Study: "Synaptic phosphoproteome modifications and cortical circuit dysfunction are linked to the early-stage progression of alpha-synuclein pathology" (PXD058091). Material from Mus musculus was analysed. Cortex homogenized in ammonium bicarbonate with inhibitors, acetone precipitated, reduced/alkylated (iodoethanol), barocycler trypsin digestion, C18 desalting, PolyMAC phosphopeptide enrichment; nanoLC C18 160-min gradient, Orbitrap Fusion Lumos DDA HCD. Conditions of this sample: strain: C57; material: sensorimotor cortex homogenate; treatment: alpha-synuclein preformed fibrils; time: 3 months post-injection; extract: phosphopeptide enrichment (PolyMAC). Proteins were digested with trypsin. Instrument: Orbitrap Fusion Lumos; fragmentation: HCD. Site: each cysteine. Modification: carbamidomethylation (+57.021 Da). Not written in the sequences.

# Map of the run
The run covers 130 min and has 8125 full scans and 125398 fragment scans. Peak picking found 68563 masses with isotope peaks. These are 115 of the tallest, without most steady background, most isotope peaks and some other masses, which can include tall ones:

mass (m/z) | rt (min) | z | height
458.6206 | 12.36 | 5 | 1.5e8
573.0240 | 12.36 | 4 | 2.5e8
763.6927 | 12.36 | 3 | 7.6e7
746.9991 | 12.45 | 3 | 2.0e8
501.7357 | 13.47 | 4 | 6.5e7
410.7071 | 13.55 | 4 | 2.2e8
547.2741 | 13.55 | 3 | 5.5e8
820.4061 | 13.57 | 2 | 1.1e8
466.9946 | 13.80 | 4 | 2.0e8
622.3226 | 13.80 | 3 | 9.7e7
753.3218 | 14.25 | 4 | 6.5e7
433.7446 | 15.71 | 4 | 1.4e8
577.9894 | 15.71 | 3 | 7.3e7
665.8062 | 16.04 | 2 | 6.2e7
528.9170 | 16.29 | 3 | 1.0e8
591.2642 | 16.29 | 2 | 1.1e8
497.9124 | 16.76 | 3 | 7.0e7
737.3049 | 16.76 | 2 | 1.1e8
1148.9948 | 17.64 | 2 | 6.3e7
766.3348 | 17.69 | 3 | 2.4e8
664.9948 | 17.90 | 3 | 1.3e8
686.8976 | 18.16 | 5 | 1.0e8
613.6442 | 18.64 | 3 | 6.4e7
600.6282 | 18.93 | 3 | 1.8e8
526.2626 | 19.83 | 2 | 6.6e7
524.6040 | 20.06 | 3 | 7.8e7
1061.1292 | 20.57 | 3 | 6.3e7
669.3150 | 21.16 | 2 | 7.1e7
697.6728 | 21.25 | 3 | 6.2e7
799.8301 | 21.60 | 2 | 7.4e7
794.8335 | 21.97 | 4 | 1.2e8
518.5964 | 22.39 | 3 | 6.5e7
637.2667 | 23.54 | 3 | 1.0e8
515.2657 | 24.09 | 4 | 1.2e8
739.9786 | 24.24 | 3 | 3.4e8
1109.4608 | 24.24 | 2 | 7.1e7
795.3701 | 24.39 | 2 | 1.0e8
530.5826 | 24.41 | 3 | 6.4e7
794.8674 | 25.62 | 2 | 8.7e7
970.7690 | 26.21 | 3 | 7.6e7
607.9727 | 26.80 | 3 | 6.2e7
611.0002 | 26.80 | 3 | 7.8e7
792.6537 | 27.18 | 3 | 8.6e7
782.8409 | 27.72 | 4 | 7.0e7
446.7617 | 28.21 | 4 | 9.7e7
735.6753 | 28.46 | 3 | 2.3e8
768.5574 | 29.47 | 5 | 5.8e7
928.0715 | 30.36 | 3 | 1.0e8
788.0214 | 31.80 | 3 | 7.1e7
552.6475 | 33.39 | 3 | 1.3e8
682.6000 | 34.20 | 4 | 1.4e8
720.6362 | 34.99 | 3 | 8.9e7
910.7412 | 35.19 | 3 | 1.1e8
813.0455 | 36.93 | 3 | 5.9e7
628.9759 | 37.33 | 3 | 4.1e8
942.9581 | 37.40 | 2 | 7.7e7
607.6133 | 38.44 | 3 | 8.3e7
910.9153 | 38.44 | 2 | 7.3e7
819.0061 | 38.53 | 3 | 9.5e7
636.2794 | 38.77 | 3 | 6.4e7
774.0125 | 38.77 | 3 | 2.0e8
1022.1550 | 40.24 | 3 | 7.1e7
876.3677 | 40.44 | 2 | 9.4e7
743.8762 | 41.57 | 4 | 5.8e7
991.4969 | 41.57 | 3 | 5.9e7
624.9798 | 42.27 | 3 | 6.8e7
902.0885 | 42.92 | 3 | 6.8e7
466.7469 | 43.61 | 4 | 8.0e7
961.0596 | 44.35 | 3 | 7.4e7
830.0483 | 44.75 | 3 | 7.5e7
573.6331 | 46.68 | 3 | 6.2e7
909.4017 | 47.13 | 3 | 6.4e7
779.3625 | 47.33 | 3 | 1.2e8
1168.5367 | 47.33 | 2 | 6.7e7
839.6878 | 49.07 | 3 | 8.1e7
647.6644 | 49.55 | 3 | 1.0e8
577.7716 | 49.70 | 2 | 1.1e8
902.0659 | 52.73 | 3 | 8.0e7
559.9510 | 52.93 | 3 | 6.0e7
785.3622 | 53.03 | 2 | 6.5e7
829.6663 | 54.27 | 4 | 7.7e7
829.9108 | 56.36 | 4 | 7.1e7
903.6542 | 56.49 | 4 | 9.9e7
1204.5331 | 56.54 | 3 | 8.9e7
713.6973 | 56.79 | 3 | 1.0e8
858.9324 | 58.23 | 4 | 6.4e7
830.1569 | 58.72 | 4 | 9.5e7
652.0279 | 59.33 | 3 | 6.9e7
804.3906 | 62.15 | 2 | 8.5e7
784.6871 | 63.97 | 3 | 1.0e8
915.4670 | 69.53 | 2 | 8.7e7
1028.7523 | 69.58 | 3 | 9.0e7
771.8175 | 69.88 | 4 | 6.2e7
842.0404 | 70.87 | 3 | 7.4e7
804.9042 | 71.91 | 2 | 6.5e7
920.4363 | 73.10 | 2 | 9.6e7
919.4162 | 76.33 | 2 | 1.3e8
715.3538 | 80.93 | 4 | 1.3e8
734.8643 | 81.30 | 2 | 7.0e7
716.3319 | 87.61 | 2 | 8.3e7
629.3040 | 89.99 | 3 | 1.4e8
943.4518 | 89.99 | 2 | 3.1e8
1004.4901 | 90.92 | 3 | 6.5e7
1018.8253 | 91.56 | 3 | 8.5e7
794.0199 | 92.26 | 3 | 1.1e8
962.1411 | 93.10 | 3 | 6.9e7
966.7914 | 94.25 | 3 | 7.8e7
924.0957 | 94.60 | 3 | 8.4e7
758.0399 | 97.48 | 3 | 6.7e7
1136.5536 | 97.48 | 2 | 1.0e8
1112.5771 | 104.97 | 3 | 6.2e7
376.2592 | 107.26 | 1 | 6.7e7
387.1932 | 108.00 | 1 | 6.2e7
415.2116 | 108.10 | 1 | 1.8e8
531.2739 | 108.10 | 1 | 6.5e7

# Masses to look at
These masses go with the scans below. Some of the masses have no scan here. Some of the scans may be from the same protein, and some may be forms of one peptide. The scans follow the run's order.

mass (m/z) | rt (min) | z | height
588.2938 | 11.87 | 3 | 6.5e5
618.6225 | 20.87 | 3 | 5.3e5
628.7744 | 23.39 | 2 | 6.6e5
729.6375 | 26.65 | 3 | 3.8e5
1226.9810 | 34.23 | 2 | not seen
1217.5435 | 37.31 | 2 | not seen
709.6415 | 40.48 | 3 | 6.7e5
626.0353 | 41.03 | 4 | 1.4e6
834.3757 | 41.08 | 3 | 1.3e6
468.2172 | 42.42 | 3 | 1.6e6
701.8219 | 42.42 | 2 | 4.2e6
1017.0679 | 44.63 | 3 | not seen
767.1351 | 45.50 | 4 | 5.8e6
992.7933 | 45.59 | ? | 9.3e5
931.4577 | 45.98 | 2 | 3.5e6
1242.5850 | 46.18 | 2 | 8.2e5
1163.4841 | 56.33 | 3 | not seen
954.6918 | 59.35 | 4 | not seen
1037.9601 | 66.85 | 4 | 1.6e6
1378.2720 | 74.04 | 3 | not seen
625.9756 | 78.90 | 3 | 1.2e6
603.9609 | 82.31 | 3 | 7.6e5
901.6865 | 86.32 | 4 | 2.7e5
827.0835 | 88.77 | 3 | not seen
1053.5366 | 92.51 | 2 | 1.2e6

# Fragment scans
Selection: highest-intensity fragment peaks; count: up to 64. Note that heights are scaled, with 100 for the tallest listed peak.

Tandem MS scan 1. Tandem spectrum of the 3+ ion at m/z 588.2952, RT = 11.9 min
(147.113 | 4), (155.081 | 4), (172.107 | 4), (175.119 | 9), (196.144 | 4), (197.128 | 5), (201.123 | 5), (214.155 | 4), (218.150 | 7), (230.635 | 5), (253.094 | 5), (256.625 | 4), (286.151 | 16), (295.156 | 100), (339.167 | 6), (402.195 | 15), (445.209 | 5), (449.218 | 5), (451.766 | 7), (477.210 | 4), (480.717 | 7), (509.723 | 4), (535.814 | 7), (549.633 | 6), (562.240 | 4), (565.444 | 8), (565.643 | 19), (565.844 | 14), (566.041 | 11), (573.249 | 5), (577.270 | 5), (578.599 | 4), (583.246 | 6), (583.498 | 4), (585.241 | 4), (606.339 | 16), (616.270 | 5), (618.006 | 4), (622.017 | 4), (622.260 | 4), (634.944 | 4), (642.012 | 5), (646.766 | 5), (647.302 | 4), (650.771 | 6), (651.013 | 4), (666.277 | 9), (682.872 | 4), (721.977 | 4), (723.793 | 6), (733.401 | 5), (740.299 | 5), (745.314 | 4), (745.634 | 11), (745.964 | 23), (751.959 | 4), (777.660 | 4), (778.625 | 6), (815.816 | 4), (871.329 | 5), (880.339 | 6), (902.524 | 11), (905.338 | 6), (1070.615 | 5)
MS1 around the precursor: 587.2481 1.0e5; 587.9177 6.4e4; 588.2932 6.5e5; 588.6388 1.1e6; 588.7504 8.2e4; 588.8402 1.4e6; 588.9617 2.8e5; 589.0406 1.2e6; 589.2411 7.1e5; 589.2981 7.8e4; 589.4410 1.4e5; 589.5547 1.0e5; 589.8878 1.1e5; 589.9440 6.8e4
Putative IDs:
* QATGPGT(ph)PAPAKPGPHAK, favoured
* QAT(ph)GPGTPAPAKPGPHAK, outside chance
The doubt is over which residue is modified.
Matched peaks (top candidate):
147.113 y1+
218.150 y2+
606.339 y6+
902.524 y9+
451.766 y9++
1070.615 y11+
535.814 y11++
201.123 y2-NH3+
295.156 y6-NH3++
682.872 y15-H3PO4++
733.401 y16-H3PO4++
647.302 b14-H2O++
172.107 a2+

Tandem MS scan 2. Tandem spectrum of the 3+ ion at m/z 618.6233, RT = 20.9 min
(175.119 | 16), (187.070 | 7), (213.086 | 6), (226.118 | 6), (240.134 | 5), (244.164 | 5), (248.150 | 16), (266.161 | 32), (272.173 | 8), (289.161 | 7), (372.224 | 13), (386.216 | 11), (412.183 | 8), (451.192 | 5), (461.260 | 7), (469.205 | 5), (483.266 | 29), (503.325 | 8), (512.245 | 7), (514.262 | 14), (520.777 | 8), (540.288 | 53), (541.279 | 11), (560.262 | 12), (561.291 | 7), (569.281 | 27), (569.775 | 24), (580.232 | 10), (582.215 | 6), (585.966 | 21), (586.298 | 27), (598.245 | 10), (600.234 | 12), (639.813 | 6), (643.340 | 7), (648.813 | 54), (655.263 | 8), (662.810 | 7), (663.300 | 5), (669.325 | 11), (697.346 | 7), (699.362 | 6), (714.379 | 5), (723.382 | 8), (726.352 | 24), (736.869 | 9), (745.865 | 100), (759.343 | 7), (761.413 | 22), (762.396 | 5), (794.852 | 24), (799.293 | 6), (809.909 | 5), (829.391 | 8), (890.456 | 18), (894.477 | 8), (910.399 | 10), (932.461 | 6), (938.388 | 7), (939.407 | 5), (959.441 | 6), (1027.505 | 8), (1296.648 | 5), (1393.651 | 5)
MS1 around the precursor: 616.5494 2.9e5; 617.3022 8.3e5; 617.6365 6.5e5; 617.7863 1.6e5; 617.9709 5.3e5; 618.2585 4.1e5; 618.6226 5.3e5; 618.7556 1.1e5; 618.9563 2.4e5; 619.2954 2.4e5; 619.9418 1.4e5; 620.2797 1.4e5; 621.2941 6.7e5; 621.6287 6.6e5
Putative IDs:
* HKPPS(ph)AEHESLLSGER, secure
Matched peaks:
175.119 y1+
761.413 y7+
890.456 y8+
514.262 y9++
794.852 y14++
266.161 b2+
569.775 y10-H2O++
648.813 y12-H3PO4++
745.865 y14-H3PO4++
809.909 y15-H3PO4++
248.150 b2-H2O+
585.966 precursor-H3PO4+++
187.070 int(GE)
586.298 precursor-H3PO4+++ M+1

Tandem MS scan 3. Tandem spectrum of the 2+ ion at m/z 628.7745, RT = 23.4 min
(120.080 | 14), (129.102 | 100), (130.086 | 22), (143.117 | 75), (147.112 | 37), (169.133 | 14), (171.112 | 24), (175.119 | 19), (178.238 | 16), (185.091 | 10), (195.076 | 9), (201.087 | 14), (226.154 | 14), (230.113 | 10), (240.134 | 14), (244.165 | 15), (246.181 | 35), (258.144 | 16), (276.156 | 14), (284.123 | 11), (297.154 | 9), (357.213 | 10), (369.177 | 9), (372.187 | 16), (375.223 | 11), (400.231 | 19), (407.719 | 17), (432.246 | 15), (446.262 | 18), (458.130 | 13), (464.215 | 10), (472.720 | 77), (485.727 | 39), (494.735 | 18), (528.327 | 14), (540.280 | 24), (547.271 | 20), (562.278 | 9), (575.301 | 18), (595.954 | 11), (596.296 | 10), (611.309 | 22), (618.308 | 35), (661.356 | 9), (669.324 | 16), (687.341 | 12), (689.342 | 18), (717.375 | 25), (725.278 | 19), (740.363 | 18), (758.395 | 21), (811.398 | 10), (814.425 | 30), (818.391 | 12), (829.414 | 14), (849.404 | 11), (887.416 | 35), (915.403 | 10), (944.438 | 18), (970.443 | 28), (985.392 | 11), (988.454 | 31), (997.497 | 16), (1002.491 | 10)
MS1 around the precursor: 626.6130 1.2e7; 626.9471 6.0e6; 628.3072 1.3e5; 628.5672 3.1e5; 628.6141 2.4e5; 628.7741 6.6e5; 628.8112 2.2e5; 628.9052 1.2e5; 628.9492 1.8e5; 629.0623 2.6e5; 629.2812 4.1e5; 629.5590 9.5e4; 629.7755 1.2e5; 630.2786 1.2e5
Putative IDs:
* GITS(ph)ENEAEVK, secure
Matched peaks:
147.112 y1+
246.181 y2+
375.223 y3+
446.262 y4+
575.301 y5+
689.342 y6+
818.391 y7+
985.392 y8+
171.112 b2+
129.102 y1-H2O+
130.086 y1-NH3+
357.213 y3-H2O+
887.416 y8-H3PO4+
988.454 y9-H3PO4+
494.735 y9-H3PO4++
143.117 a2+
244.165 a3+

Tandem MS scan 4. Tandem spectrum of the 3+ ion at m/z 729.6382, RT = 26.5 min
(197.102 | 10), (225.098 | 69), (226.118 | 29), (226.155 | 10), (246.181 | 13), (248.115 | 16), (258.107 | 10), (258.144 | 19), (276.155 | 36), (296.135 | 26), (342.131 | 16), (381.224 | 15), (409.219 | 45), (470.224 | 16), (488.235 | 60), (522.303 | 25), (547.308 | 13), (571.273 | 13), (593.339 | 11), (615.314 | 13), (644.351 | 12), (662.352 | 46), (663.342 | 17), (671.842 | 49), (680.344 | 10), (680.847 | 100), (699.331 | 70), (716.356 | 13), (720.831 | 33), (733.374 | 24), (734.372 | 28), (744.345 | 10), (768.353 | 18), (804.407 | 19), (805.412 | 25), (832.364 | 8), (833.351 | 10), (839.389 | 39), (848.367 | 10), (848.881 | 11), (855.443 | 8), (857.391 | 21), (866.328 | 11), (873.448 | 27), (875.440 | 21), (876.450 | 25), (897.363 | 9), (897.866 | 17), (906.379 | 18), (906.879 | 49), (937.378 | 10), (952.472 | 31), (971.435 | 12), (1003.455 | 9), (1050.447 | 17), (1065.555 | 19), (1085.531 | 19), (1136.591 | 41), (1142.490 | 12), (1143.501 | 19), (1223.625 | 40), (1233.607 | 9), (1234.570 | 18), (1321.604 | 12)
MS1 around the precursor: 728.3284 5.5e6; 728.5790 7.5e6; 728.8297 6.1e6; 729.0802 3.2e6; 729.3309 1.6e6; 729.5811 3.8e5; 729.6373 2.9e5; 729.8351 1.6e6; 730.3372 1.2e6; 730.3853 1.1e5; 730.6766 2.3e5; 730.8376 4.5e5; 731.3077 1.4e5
Putative IDs:
* AQENYEGGEEVS(ph)PPQTKDQ isolated at M+1, uncertain
Matched peaks:
716.356 y6+
699.331 y6-NH3+
971.435 b18-H3PO4++

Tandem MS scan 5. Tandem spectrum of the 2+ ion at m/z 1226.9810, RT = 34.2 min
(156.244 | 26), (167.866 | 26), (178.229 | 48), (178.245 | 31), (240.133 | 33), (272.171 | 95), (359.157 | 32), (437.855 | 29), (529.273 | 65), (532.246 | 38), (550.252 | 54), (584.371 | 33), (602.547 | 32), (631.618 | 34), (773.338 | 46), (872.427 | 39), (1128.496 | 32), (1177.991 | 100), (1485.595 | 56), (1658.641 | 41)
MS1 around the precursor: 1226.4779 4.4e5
Putative IDs:
* YEKEFGDGS(ph)DENEVEDQEPR isolated at M+1, probable
Matched peaks:
272.171 y2+
529.273 y4+
773.338 y6+
550.252 b4+
1485.595 y13-H3PO4+
532.246 b4-H2O+

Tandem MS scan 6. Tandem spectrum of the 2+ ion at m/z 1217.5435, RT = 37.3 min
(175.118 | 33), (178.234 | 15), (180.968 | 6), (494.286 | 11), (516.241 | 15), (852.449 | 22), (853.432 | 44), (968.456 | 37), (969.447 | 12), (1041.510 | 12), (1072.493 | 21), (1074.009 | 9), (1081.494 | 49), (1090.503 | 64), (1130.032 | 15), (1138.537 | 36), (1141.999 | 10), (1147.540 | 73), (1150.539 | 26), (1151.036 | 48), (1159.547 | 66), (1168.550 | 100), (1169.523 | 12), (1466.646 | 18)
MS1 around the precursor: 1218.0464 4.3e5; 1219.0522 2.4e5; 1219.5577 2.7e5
Putative IDs:
* SLHRPFDDREAQELGS(ph)PEDR, probable
Matched peaks:
175.118 y1+
516.241 y4+
1466.646 y12+
494.286 b4+
853.432 b7+
968.456 b8+
1081.494 b19-H3PO4++
1168.550 precursor-H3PO4++

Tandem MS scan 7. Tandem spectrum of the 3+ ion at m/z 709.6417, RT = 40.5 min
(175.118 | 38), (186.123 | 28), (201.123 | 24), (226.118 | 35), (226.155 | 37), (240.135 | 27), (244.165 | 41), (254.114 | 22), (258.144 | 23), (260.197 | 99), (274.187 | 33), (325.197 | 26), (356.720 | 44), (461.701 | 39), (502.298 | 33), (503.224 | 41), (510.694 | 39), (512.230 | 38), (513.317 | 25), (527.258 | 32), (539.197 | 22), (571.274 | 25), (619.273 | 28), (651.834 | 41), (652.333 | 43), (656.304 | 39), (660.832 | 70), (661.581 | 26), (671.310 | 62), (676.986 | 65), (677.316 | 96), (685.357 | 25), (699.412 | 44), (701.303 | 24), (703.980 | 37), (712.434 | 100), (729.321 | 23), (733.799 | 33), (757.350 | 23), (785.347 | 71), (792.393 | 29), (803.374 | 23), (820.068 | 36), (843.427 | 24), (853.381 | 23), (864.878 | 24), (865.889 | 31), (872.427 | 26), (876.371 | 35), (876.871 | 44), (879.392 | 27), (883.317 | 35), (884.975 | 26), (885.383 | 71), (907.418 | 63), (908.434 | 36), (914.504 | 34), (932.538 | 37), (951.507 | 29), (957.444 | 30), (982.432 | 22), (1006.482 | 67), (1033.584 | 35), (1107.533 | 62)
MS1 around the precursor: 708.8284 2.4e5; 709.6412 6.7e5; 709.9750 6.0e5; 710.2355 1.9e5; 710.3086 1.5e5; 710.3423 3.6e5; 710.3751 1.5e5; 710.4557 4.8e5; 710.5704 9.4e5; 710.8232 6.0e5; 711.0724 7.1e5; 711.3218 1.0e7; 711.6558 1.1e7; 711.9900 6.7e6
Putative IDs:
* RVS(ph)SDEEHTVDSCIGDIK, uncertain
* RVSS(ph)DEEHTVDSCIGDIK, outside chance
The doubt is over which residue is modified.
Matched peaks (top candidate):
260.197 y2+
792.393 y7+
907.418 y8+
1006.482 y9+
1107.533 y10+
883.317 b7+
510.694 b8++
325.197 b3-H3PO4+
527.258 b5-H3PO4+
656.304 b6-H3PO4+
785.347 b7-H3PO4+
461.701 b8-H3PO4++
512.230 b9-H3PO4++
619.273 b11-H3PO4++
885.383 b16-H3PO4++
676.986 precursor-H3PO4+++
677.316 precursor-H3PO4+++ M+1

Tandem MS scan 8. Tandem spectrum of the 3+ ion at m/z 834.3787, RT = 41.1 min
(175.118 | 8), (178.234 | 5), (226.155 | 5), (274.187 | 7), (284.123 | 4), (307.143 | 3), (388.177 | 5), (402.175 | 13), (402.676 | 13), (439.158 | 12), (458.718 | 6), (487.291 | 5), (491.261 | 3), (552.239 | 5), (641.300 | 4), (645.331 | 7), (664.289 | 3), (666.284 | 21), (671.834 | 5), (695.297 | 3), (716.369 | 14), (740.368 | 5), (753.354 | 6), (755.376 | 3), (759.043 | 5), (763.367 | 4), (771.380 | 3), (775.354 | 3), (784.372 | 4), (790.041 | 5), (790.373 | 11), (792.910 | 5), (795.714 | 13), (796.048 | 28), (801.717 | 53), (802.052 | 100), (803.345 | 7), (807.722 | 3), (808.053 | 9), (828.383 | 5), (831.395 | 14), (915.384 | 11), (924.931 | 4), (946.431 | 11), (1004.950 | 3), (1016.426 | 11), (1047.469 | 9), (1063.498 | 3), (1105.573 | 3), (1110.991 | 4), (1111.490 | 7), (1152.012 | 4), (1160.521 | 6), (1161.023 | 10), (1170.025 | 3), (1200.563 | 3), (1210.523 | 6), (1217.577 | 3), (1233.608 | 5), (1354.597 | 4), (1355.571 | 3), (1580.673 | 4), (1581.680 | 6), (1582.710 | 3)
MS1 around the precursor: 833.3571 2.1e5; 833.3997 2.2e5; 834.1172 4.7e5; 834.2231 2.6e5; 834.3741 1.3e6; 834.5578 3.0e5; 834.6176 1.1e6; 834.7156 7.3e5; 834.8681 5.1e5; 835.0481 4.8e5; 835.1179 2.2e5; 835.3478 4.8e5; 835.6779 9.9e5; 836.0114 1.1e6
Putative IDs:
* EGNVRVS(ph)RELAGHTGYLSCCR, probable
Matched peaks:
175.118 y1+
695.297 y5+
915.384 y7+
1016.426 y8+
1210.523 y10+
831.395 y14-H2O++
402.676 b7-H2O++
801.717 precursor-H3PO4+++
828.383 precursor-H2O+++
802.052 precursor-H3PO4+++ M+1

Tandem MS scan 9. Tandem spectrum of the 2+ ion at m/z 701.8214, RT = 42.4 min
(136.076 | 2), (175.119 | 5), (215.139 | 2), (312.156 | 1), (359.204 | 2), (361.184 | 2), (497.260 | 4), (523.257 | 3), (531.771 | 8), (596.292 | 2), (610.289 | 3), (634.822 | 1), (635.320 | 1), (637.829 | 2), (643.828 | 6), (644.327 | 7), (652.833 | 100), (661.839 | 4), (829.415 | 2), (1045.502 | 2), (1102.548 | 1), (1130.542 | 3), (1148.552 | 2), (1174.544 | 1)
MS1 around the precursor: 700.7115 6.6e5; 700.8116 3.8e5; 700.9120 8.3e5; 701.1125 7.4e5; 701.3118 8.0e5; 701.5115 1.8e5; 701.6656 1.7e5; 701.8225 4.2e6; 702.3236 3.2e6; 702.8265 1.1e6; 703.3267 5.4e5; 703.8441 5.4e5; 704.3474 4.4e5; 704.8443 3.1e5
Putative IDs:
* LES(ph)FESLRGER, secure
Matched peaks:
175.119 y1+
361.184 y3+
359.204 y6++
497.260 y8++
829.415 y7-NH3+
531.771 y9-H3PO4++
596.292 y10-H3PO4++
312.156 b3-H3PO4+
1130.542 b10-H3PO4+
215.139 a2+
652.833 precursor-H3PO4++

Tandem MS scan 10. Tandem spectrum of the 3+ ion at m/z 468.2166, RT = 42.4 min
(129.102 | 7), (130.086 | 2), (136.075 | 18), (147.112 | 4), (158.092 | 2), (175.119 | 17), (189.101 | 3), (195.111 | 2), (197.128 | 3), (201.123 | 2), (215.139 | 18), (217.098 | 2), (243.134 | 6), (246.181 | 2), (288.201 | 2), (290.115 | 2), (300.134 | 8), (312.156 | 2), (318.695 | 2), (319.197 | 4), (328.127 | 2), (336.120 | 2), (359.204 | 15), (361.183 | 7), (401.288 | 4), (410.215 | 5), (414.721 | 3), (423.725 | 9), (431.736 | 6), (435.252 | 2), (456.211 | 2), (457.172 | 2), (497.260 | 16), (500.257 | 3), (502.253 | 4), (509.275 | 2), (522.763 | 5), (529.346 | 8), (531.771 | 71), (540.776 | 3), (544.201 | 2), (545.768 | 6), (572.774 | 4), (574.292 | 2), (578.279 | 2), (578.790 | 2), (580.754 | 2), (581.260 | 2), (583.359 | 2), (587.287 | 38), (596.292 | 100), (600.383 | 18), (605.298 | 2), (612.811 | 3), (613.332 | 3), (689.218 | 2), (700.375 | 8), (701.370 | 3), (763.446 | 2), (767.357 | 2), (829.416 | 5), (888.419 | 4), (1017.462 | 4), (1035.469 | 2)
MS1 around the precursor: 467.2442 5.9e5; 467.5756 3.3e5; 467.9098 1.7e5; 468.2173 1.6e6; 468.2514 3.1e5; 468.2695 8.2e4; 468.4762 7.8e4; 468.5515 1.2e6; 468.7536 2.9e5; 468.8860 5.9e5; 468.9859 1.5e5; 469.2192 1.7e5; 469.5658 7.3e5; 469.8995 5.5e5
Same neutral mass as scan 9, at another charge and at about the same time. Shared peaks include that scan's y1+, y3+, y6++ and y8++.
Putative IDs:
* LES(ph)FESLRGER, secure
Matched peaks:
175.119 y1+
361.183 y3+
359.204 y6++
423.725 y7++
497.260 y8++
580.754 y9++
243.134 b2+
158.092 y1-NH3+
500.257 y4-NH3+
700.375 y6-NH3+
829.416 y7-NH3+
414.721 y7-H2O++
531.771 y9-H3PO4++
596.292 y10-H3PO4++
312.156 b3-H3PO4+
215.139 a2+
201.123 int(SL)
581.260 y9++ M+1

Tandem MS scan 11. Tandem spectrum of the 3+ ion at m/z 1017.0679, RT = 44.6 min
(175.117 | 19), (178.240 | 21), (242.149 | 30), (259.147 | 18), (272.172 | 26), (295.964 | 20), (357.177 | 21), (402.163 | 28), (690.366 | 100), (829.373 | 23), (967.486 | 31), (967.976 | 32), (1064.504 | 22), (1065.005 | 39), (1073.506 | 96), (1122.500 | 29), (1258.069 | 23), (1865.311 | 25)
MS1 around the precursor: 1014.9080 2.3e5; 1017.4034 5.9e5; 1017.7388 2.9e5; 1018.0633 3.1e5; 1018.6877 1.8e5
Putative IDs:
* LQDS(ph)S(ph)DPDTGSEEEVSSRLS(ph)PPHSPR, uncertain
* LQDS(ph)S(ph)DPDTGSEEEVSS(ph)RLSPPHSPR, outside chance
* LQDS(ph)S(ph)DPDTGSEEEVS(ph)SRLSPPHSPR, outside chance
* LQDS(ph)S(ph)DPDTGS(ph)EEEVSSRLSPPHSPR, outside chance
The doubt is over which residue is modified.
Matched peaks (top candidate):
175.117 y1+
272.172 y2+
690.366 y6+
829.373 y14++
1122.500 y20++
242.149 b2+
357.177 b3+
967.486 y18-H3PO4++
1073.506 y20-H3PO4++

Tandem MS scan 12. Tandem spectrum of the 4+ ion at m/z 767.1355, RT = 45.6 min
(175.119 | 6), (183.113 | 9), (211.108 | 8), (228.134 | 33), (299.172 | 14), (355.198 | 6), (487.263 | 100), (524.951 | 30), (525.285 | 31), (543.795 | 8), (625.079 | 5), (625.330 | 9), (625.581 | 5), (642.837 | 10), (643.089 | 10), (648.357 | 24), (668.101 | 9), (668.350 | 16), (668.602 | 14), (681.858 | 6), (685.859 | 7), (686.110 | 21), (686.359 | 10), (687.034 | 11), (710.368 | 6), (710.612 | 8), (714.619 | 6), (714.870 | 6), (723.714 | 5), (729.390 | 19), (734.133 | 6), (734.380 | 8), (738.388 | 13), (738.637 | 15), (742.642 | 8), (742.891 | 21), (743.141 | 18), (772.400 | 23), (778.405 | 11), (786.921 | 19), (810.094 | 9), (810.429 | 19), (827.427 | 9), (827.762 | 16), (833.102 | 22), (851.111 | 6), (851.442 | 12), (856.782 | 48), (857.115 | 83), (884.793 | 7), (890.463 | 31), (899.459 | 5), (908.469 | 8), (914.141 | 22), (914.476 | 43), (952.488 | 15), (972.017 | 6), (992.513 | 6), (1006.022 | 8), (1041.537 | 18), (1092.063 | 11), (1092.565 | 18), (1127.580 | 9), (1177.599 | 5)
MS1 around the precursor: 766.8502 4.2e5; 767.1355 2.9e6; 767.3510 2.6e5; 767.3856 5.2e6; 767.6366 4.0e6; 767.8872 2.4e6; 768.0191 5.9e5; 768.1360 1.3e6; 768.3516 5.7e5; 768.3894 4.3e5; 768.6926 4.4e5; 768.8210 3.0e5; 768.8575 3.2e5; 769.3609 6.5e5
Putative IDs:
* LNATAS(ph)LEQDKIEPPRAPRPQADPSAGR, uncertain
* LNAT(ph)ASLEQDKIEPPRAPRPQADPSAGR, outside chance
The doubt is over which residue is modified.
Matched peaks (top candidate):
175.119 y1+
487.263 y5+
738.388 y14++
786.921 y15++
524.951 y15+++
851.442 y16++
648.357 y18+++
729.390 y20+++
772.400 y21+++
810.094 y22+++
228.134 b2+
299.172 b3+
778.405 y15-NH3++
211.108 b2-NH3+
742.642 precursor-H3PO4++++
525.285 y15+++ M+1
742.891 precursor-H3PO4++++ M+1
743.141 precursor-H3PO4++++ M+2
810.429 y22+++ M+1

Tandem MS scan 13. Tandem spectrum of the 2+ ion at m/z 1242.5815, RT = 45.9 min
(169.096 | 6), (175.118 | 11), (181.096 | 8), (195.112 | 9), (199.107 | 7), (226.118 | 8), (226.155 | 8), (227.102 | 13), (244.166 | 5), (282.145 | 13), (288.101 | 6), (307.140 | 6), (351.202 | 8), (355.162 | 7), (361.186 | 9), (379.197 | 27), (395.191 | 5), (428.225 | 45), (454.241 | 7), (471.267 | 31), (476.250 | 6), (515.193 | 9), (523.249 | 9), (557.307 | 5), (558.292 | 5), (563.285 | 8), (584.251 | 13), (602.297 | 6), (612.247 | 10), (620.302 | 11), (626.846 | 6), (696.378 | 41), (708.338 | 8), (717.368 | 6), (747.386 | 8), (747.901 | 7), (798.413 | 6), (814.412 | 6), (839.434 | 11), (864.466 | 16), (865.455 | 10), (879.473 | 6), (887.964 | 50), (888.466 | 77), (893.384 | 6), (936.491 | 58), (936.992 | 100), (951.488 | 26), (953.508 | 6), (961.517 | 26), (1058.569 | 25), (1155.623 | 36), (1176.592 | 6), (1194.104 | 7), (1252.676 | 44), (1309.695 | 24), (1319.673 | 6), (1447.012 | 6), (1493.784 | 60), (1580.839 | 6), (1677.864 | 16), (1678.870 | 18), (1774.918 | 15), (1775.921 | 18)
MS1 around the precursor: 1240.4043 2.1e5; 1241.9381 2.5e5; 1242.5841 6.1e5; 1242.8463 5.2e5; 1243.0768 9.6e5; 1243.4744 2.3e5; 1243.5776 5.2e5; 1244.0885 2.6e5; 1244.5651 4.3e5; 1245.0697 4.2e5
Putative IDs:
* (ac)-MNSGT(ph)PPPSPSGPPPPPAPQPQAR, favoured
* (ac)-MNS(ph)GTPPPSPSGPPPPPAPQPQAR, outside chance
The doubt is over which residue is modified.
Matched peaks (top candidate):
175.118 y1+
471.267 y4+
696.378 y6+
864.466 y8+
961.517 y9+
1058.569 y10+
1155.623 y11+
1252.676 y12+
626.846 y12++
1309.695 y13+
1493.784 y15+
747.386 y15++
1677.864 y17+
839.434 y17++
1774.918 y18+
887.964 y18++
936.491 y19++
288.101 b2+
454.241 y4-NH3+
515.193 b5-H3PO4+
612.247 b6-H3PO4+
893.384 b9-H3PO4+
169.096 int(PA)
195.112 int(PP)
226.118 int(PQ)
282.145 int(PPS)
379.197 int(PPPS)
476.250 int(PPPSP)
523.249 int(PPSPSG)
557.307 int(PPPPPA)
888.466 y18++ M+1
936.992 y19++ M+1
1678.870 y17+ M+1
1775.921 y18+ M+1

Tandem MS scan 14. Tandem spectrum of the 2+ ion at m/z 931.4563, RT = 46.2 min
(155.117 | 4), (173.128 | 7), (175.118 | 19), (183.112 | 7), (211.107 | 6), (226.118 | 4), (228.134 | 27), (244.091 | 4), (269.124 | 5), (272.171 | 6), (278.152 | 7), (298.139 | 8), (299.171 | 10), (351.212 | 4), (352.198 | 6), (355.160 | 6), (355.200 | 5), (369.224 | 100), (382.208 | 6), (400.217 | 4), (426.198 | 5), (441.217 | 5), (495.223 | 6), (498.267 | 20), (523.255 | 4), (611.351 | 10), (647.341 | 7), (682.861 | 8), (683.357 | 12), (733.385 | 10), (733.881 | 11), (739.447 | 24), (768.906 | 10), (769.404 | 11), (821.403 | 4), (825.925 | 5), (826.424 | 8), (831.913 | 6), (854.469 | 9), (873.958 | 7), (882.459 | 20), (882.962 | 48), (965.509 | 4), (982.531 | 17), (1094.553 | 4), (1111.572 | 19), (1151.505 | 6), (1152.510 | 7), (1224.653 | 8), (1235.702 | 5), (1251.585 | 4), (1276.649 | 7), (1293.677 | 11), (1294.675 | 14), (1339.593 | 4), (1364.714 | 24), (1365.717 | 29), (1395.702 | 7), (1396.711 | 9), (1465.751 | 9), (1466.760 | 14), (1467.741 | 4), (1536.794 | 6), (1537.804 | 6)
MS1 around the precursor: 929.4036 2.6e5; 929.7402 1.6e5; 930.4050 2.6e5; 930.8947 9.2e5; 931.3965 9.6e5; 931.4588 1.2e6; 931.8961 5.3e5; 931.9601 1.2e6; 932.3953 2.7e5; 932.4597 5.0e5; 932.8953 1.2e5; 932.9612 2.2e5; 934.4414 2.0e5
Putative IDs:
* LNATAS(ph)LEQDKIEPPR, secure
Matched peaks:
175.118 y1+
272.171 y2+
369.224 y3+
498.267 y4+
611.351 y5+
739.447 y6+
854.469 y7+
982.531 y8+
1111.572 y9+
1224.653 y10+
228.134 b2+
299.171 b3+
400.217 b4+
351.212 y3-H2O+
352.198 y3-NH3+
965.509 y8-NH3+
1094.553 y9-NH3+
1293.677 y11-H3PO4+
647.341 y11-H3PO4++
1364.714 y12-H3PO4+
682.861 y12-H3PO4++
1465.751 y13-H3PO4+
733.385 y13-H3PO4++
1536.794 y14-H3PO4+
768.906 y14-H3PO4++
825.925 y15-H3PO4++
211.107 b2-NH3+
382.208 b4-H2O+
1395.702 b13-H3PO4+
882.459 precursor-H3PO4++
244.091 int(QD)
683.357 y12-H3PO4++ M+1
733.881 y13-H3PO4++ M+1
769.404 y14-H3PO4++ M+1
826.424 y15-H3PO4++ M+1
1294.675 y11-H3PO4+ M+1
1365.717 y12-H3PO4+ M+1
1396.711 b13-H3PO4+ M+1
1466.760 y13-H3PO4+ M+1
1537.804 y14-H3PO4+ M+1

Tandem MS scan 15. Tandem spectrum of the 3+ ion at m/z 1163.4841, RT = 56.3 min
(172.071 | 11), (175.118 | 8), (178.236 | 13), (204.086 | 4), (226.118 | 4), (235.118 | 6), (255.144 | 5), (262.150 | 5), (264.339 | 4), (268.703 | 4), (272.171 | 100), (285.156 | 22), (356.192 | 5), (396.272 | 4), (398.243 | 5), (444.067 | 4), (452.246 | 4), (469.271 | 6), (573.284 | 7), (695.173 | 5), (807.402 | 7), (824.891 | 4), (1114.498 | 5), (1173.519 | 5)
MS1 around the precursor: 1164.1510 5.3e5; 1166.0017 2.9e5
Putative IDs:
* NGILAIEGTGSDVDDDM(ox)S(ph)GDEKQDNESNVDPR, outside chance
* NGILAIEGTGS(ph)DVDDDM(ox)SGDEKQDNESNVDPR, outside chance
* NGILAIEGTGSDVDDDM(ox)SGDEKQDNES(ph)NVDPR, outside chance
* NGILAIEGT(ph)GSDVDDDM(ox)SGDEKQDNESNVDPR, outside chance
The doubt is over which residue is modified.
Matched peaks (top candidate):
175.118 y1+
272.171 y2+
1173.519 y10+
172.071 b2+
285.156 b3+
398.243 b4+
469.271 b5+
255.144 y2-NH3+
452.246 b5-NH3+

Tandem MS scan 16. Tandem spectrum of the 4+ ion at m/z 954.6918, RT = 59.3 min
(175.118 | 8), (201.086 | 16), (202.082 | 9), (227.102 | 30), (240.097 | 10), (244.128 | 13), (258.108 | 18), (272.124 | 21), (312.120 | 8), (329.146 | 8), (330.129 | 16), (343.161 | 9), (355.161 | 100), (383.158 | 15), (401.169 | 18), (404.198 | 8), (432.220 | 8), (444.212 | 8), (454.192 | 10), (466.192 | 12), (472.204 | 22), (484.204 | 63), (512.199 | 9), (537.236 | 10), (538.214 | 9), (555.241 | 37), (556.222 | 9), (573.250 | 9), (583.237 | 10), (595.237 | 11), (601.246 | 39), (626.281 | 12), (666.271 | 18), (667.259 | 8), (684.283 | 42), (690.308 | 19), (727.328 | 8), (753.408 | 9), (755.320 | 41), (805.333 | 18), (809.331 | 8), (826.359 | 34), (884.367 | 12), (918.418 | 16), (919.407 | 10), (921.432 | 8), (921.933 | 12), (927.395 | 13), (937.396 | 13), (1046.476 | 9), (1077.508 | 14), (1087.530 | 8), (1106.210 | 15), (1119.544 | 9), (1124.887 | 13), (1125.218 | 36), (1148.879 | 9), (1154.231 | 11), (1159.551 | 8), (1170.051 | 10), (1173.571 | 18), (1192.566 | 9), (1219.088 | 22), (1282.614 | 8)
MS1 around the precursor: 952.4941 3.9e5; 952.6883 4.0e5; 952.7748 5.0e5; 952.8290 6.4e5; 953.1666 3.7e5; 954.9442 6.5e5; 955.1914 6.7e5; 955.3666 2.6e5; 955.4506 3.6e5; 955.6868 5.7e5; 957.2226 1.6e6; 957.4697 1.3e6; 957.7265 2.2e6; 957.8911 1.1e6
Putative IDs:
* SGGGSGGGAARPVSPSPS(ph)VLSEGRNEPELQLDEEQER, outside chance
* SGGGSGGGAARPVSPSPSVLS(ph)EGRNEPELQLDEEQER, outside chance
* SGGGSGGGAARPVS(ph)PSPSVLSEGRNEPELQLDEEQER, outside chance
* SGGGSGGGAARPVSPS(ph)PSVLSEGRNEPELQLDEEQER, outside chance
The doubt is over which residue is modified.
Matched peaks (top candidate):
175.118 y1+
432.220 y3+
690.308 y5+
805.333 y6+
918.418 y7+
1046.476 y8+
1159.551 y9+
921.432 y15++
202.082 b3+
1282.614 b16+
1077.508 y18-NH3++
1170.051 y20-H3PO4++
921.933 y15++ M+1

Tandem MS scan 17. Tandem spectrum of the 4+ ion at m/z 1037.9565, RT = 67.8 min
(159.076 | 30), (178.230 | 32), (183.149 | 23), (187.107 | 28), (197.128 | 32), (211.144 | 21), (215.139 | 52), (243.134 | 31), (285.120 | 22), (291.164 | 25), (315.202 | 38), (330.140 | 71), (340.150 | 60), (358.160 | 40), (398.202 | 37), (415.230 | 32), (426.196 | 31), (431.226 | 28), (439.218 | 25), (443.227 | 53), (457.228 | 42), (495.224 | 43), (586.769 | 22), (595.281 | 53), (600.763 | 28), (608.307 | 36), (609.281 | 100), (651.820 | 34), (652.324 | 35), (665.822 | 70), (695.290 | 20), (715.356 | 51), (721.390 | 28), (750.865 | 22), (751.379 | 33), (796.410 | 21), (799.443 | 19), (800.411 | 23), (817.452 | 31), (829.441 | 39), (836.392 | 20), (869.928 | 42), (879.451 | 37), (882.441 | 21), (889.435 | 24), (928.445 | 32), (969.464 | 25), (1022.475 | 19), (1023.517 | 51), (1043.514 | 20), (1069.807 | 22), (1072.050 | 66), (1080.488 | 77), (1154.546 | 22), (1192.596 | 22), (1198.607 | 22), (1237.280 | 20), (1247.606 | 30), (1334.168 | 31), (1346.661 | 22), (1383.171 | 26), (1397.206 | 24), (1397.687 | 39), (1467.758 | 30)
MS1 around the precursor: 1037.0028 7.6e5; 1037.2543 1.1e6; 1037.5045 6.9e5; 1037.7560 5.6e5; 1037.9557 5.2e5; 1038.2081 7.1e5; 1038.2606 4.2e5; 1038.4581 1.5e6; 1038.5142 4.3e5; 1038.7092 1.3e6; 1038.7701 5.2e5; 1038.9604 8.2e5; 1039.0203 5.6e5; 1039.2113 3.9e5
Putative IDs:
* CGSGPVHISGQHLVAVEEDAES(ph)EDEDEEDVKLLGM(ox)SGK, probable
Matched peaks:
291.164 y3+
495.224 y5+
608.307 y6+
721.390 y7+
695.290 b7+
1080.488 b11+
609.281 b12++
665.822 b13++
715.356 b14++
750.865 b15++
800.411 b16++
1022.475 b20++
187.107 y2-NH3+
431.226 y5-CH4SO+
652.324 y12-H2O++
600.763 b12-NH3++
340.150 int(VEE-H2O)
358.160 int(VEE)

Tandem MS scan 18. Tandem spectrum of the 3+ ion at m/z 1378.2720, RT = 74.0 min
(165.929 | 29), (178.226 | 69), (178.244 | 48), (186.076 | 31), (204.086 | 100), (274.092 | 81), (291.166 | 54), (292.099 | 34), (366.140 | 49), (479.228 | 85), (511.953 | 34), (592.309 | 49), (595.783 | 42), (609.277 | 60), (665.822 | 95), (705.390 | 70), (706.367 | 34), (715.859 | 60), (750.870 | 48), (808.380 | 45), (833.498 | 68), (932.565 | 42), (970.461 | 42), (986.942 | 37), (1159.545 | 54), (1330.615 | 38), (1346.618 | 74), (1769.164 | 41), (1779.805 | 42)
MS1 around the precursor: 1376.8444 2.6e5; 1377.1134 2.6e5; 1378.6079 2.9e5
Against scan 17, this peptide measures about 16.00 Da lighter. Recurring here: that scan's b12++, b13++, b15++ and y3+. Shifted by that mass: scan 17's y5+ to 479.228, y6+ to 592.309, y7+ to 705.390.
Putative IDs:
* CGSGPVHISGQHLVAVEEDAES(ph)EDEDEEDVKLLGMSGK, probable
Matched peaks:
291.166 y3+
479.228 y5+
592.309 y6+
705.390 y7+
833.498 y8+
932.565 y9+
808.380 b8+
609.277 b12++
1330.615 b13+
665.822 b13++
750.870 b15++
1779.805 y32-NH3++

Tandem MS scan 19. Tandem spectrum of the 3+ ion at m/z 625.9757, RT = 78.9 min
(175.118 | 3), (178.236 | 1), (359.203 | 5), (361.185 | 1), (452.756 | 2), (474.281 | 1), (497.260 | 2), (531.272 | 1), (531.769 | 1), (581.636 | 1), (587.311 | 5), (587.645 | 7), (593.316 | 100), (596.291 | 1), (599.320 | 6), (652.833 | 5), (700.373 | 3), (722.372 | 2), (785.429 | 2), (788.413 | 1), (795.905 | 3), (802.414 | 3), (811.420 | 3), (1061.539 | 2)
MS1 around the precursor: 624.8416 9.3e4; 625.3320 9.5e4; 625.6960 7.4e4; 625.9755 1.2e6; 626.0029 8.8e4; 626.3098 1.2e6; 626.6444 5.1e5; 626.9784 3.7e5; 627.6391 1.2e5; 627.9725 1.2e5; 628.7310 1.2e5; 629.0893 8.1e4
Compared with scan 9, this peptide measures about 473.28 Da heavier. Shared peaks include that scan's y1+, y3+, y6++ and y8++.
Putative IDs:
* GLFRLES(ph)FESLRGER, secure
Matched peaks:
175.118 y1+
361.185 y3+
359.203 y6++
497.260 y8++
474.281 b4+
700.373 y6-NH3+
531.769 y9-H3PO4++
596.291 y10-H3PO4++
652.833 y11-H3PO4++
785.429 b7-H3PO4+
1061.539 b9-H3PO4+
531.272 b9-H3PO4++
802.414 b14-H3PO4++
593.316 precursor-H3PO4+++

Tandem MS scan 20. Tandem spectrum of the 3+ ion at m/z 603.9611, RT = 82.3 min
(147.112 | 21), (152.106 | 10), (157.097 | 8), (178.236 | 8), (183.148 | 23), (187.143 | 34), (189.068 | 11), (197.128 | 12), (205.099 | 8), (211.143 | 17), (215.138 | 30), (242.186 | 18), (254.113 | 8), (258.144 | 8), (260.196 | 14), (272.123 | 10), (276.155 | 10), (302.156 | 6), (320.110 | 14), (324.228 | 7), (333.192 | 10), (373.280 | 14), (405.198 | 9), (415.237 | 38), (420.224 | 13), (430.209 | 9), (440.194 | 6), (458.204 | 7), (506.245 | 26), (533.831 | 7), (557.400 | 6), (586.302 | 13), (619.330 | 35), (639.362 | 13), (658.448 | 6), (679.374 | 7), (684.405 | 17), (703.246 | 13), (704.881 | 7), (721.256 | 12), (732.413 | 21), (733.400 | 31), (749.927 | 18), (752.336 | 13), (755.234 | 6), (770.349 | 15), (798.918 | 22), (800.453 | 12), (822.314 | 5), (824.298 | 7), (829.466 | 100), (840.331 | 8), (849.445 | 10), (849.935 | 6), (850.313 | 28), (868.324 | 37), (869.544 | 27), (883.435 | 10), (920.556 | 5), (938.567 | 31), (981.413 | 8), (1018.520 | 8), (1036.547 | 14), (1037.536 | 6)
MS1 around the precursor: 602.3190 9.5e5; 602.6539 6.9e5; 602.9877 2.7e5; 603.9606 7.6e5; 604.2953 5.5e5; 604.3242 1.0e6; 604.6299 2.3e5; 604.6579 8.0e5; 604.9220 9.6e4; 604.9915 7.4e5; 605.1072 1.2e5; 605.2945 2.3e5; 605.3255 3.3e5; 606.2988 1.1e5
Putative IDs:
* LSHS(ph)DTFIPLLTEEK, uncertain
* LS(ph)HSDTFIPLLTEEK, outside chance
The doubt is over which residue is modified.
Matched peaks (top candidate):
147.112 y1+
276.155 y2+
405.198 y3+
506.245 y4+
619.330 y5+
732.413 y6+
829.466 y7+
415.237 y7++
721.256 b6+
868.324 b7+
981.413 b8+
258.144 y2-H2O+
703.246 b6-H2O+
770.349 b7-H3PO4+
850.313 b7-H2O+
883.435 b8-H3PO4+
840.331 a7+
324.228 int(IPL)

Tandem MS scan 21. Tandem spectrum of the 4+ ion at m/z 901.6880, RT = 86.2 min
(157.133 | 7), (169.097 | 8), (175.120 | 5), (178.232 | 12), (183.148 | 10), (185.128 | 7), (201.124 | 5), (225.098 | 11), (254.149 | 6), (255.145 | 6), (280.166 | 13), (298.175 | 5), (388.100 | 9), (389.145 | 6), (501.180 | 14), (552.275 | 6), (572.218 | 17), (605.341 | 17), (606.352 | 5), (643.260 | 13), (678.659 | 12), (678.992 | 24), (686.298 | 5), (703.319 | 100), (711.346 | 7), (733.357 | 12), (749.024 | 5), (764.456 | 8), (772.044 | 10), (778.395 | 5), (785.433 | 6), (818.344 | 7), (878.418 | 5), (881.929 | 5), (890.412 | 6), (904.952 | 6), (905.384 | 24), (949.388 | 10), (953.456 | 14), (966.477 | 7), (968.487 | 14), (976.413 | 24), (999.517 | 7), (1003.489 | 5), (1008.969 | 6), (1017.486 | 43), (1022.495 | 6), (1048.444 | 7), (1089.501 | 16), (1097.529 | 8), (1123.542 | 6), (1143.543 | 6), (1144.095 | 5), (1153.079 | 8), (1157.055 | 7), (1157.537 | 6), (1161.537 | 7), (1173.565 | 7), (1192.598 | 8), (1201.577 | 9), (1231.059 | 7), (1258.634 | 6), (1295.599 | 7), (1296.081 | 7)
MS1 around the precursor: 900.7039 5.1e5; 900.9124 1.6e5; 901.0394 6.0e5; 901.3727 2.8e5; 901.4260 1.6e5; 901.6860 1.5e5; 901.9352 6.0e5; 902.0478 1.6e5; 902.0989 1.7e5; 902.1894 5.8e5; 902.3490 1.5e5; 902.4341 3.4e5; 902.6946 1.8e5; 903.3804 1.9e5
Putative IDs:
* LCPRHS(ph)PLDTTPHTLVQPISAILASDPSSCPR, uncertain
* LCPRHSPLDTT(ph)PHTLVQPISAILASDPSSCPR, outside chance
* LCPRHSPLDTTPHT(ph)LVQPISAILASDPSSCPR, outside chance
The doubt is over which residue is modified.
Matched peaks (top candidate):
175.120 y1+
703.319 y6+
818.344 y7+
905.384 y8+
976.413 y9+
1089.501 y10+
953.456 b16++
1017.486 b17++
678.659 b17+++
1201.577 b21++
255.145 y2-NH3+
686.298 y6-NH3+
733.357 b6-H3PO4+
968.487 b17-H3PO4++
1008.969 b17-NH3++
1157.055 b20-H2O++
1192.598 b21-H2O++
157.133 int(AI-CO)
185.128 int(AI)
201.124 int(IS)
280.166 int(PIS-H2O)
298.175 int(PIS)
678.992 b17+++ M+1

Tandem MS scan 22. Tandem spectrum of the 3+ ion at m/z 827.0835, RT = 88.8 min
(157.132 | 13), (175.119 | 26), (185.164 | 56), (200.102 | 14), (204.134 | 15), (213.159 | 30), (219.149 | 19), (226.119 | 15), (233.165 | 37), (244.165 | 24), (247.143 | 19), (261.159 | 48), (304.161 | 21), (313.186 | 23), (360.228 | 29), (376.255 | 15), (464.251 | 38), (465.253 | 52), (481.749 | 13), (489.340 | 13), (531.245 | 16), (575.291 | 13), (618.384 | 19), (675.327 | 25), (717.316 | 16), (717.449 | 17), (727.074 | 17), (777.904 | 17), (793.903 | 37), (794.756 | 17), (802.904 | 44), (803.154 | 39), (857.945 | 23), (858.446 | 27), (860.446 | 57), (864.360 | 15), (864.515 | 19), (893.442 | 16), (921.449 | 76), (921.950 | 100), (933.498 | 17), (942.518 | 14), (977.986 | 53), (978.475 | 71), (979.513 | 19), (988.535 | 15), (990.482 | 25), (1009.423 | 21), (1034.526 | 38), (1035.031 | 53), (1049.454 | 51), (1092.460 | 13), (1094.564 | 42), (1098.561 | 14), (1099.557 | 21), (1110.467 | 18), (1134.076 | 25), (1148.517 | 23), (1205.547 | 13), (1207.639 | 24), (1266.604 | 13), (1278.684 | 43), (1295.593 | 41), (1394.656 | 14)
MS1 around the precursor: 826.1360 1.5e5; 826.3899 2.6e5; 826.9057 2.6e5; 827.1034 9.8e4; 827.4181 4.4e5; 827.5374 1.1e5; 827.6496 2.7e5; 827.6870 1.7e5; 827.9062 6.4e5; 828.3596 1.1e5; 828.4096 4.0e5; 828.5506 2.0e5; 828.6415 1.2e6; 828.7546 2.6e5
Putative IDs:
* LVSSES(ph)KNYIALDDFVELTKK, uncertain
* LVS(ph)SESKNYIALDDFVELTKK, outside chance
* LVSS(ph)ESKNYIALDDFVELTKK, outside chance
The doubt is over which residue is modified.
Matched peaks (top candidate):
376.255 y3+
489.340 y4+
618.384 y5+
717.449 y6+
864.515 y7+
1094.564 y9+
1207.639 y10+
1278.684 y11+
213.159 b2+
933.498 y16-H3PO4++
990.482 b9-H3PO4+
185.164 a2+

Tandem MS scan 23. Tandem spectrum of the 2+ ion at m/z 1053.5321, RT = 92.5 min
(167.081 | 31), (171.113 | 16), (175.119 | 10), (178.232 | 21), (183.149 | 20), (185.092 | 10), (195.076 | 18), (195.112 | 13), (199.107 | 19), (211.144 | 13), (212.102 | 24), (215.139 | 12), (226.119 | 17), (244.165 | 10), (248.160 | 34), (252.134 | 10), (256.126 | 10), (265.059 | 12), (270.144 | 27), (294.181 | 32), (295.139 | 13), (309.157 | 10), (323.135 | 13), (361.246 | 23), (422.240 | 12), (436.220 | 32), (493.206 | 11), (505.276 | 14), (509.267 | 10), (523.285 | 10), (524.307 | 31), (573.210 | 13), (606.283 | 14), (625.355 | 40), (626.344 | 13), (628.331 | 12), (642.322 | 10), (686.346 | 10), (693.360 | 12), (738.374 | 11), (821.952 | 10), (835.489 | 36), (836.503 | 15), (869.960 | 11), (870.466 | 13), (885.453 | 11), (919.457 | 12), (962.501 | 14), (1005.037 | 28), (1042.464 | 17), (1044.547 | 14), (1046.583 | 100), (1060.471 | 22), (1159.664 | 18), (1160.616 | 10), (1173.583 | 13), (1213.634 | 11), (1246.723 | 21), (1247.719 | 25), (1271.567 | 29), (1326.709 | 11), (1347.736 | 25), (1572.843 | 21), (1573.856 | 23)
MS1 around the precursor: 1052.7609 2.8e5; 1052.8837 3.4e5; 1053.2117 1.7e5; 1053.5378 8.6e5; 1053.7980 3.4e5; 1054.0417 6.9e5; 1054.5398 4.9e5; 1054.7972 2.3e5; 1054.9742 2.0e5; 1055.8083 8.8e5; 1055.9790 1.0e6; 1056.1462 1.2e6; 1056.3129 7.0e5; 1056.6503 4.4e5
Putative IDs:
* TPAPS(ph)PQTSLPNPITYLTK, secure
Matched peaks:
248.160 y2+
361.246 y3+
524.307 y4+
625.355 y5+
835.489 y7+
1046.583 y9+
1159.664 y10+
1347.736 y12+
1572.843 y14+
199.107 b2+
270.144 b3+
1060.471 b10+
1271.567 b12+
869.960 y16-H3PO4++
252.134 b3-H2O+
436.220 b5-H3PO4+
962.501 b10-H3PO4+
1042.464 b10-H2O+
1173.583 b12-H3PO4+
171.113 a2+
183.149 int(LP-CO)
211.144 int(LP)
212.102 int(PN)
215.139 int(IT)
226.119 int(PQ)
265.059 int(PS(ph))
309.157 int(PNP)
422.240 int(LPNP)
523.285 int(PNPIT)
686.346 int(PNPITY)
870.466 y16-H3PO4++ M+1
1573.856 y14+ M+1

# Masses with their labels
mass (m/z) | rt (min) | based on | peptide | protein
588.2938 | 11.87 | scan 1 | QATGPGT(ph)PAPAKPGPHAK (site uncertain) | Cacna1i
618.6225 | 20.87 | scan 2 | HKPPS(ph)AEHESLLSGER | Cacna1i
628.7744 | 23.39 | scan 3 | GITS(ph)ENEAEVK | Wfs1
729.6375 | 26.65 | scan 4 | AQENYEGGEEVS(ph)PPQTKDQ isolated at M+1 (uncertain) | a variant or close relative of Usp9x, if the peptide is right
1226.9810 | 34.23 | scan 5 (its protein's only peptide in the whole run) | YEKEFGDGS(ph)DENEVEDQEPR isolated at M+1 | Dnajc21 (rests on one peptide)
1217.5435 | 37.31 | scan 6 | SLHRPFDDREAQELGS(ph)PEDR | Arhgef2
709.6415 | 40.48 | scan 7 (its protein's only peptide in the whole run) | RVS(ph)SDEEHTVDSCIGDIK (site uncertain) | Usp34 (rests on one peptide)
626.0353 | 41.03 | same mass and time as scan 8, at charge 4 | EGNVRVS(ph)RELAGHTGYLSCCR | Gnb1
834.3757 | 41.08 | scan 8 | EGNVRVS(ph)RELAGHTGYLSCCR | Gnb1
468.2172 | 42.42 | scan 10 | LES(ph)FESLRGER | Arhgef2
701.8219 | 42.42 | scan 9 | LES(ph)FESLRGER | Arhgef2
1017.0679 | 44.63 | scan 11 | LQDS(ph)S(ph)DPDTGSEEEVSSRLS(ph)PPHSPR (site uncertain) | Arhgef2
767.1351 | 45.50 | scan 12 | LNATAS(ph)LEQDKIEPPRAPRPQADPSAGR (site uncertain) | Wfs1
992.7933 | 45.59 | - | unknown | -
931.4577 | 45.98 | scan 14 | LNATAS(ph)LEQDKIEPPR | Wfs1
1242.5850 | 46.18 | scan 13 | (ac)-MNSGT(ph)PPPSPSGPPPPPAPQPQAR (site uncertain) | Wfs1
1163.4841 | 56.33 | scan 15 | NGILAIEGTGSDVDDDM(ox)S(ph)GDEKQDNESNVDPR (only a guess) | Usp9x, if the peptide is right
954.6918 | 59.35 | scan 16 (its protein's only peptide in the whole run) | SGGGSGGGAARPVSPSPS(ph)VLSEGRNEPELQLDEEQER (site uncertain) | Cadps2 (rests on one peptide)
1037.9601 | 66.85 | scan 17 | CGSGPVHISGQHLVAVEEDAES(ph)EDEDEEDVKLLGM(ox)SGK | Npm1
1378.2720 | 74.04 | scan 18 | CGSGPVHISGQHLVAVEEDAES(ph)EDEDEEDVKLLGMSGK | Npm1
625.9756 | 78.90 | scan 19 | GLFRLES(ph)FESLRGER | Arhgef2
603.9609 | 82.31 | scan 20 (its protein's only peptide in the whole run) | LSHS(ph)DTFIPLLTEEK (site uncertain) | Kcnf1 (rests on one peptide)
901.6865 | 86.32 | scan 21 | LCPRHS(ph)PLDTTPHTLVQPISAILASDPSSCPR (site uncertain) | Cacna1i
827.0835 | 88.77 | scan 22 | LVSSES(ph)KNYIALDDFVELTKK (site uncertain) | Wfs1
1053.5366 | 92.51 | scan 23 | TPAPS(ph)PQTSLPNPITYLTK | Ndufb10

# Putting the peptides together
- Scans 1, 2 and 21: 3 peptides of Voltage-dependent T-type calcium channel subunit alpha (Cacna1i, E9Q7P2). These scans cover residues 463-480, 487-518 and 954-969 of its 2199 residues.
- Scans 3, 12, 13, 14 and 22: 5 peptides of Wolframin (Wfs1, P56695). These scans cover residues 1-24, 27-54, 155-165 and 234-254 of its 890 residues.
- Scans 6, 9, 10, 11 and 19: 4 peptides of Rho guanine nucleotide exchange factor 2 (Arhgef2, Q60875). These scans cover residues 640-654 and 916-961 of its 985 residues.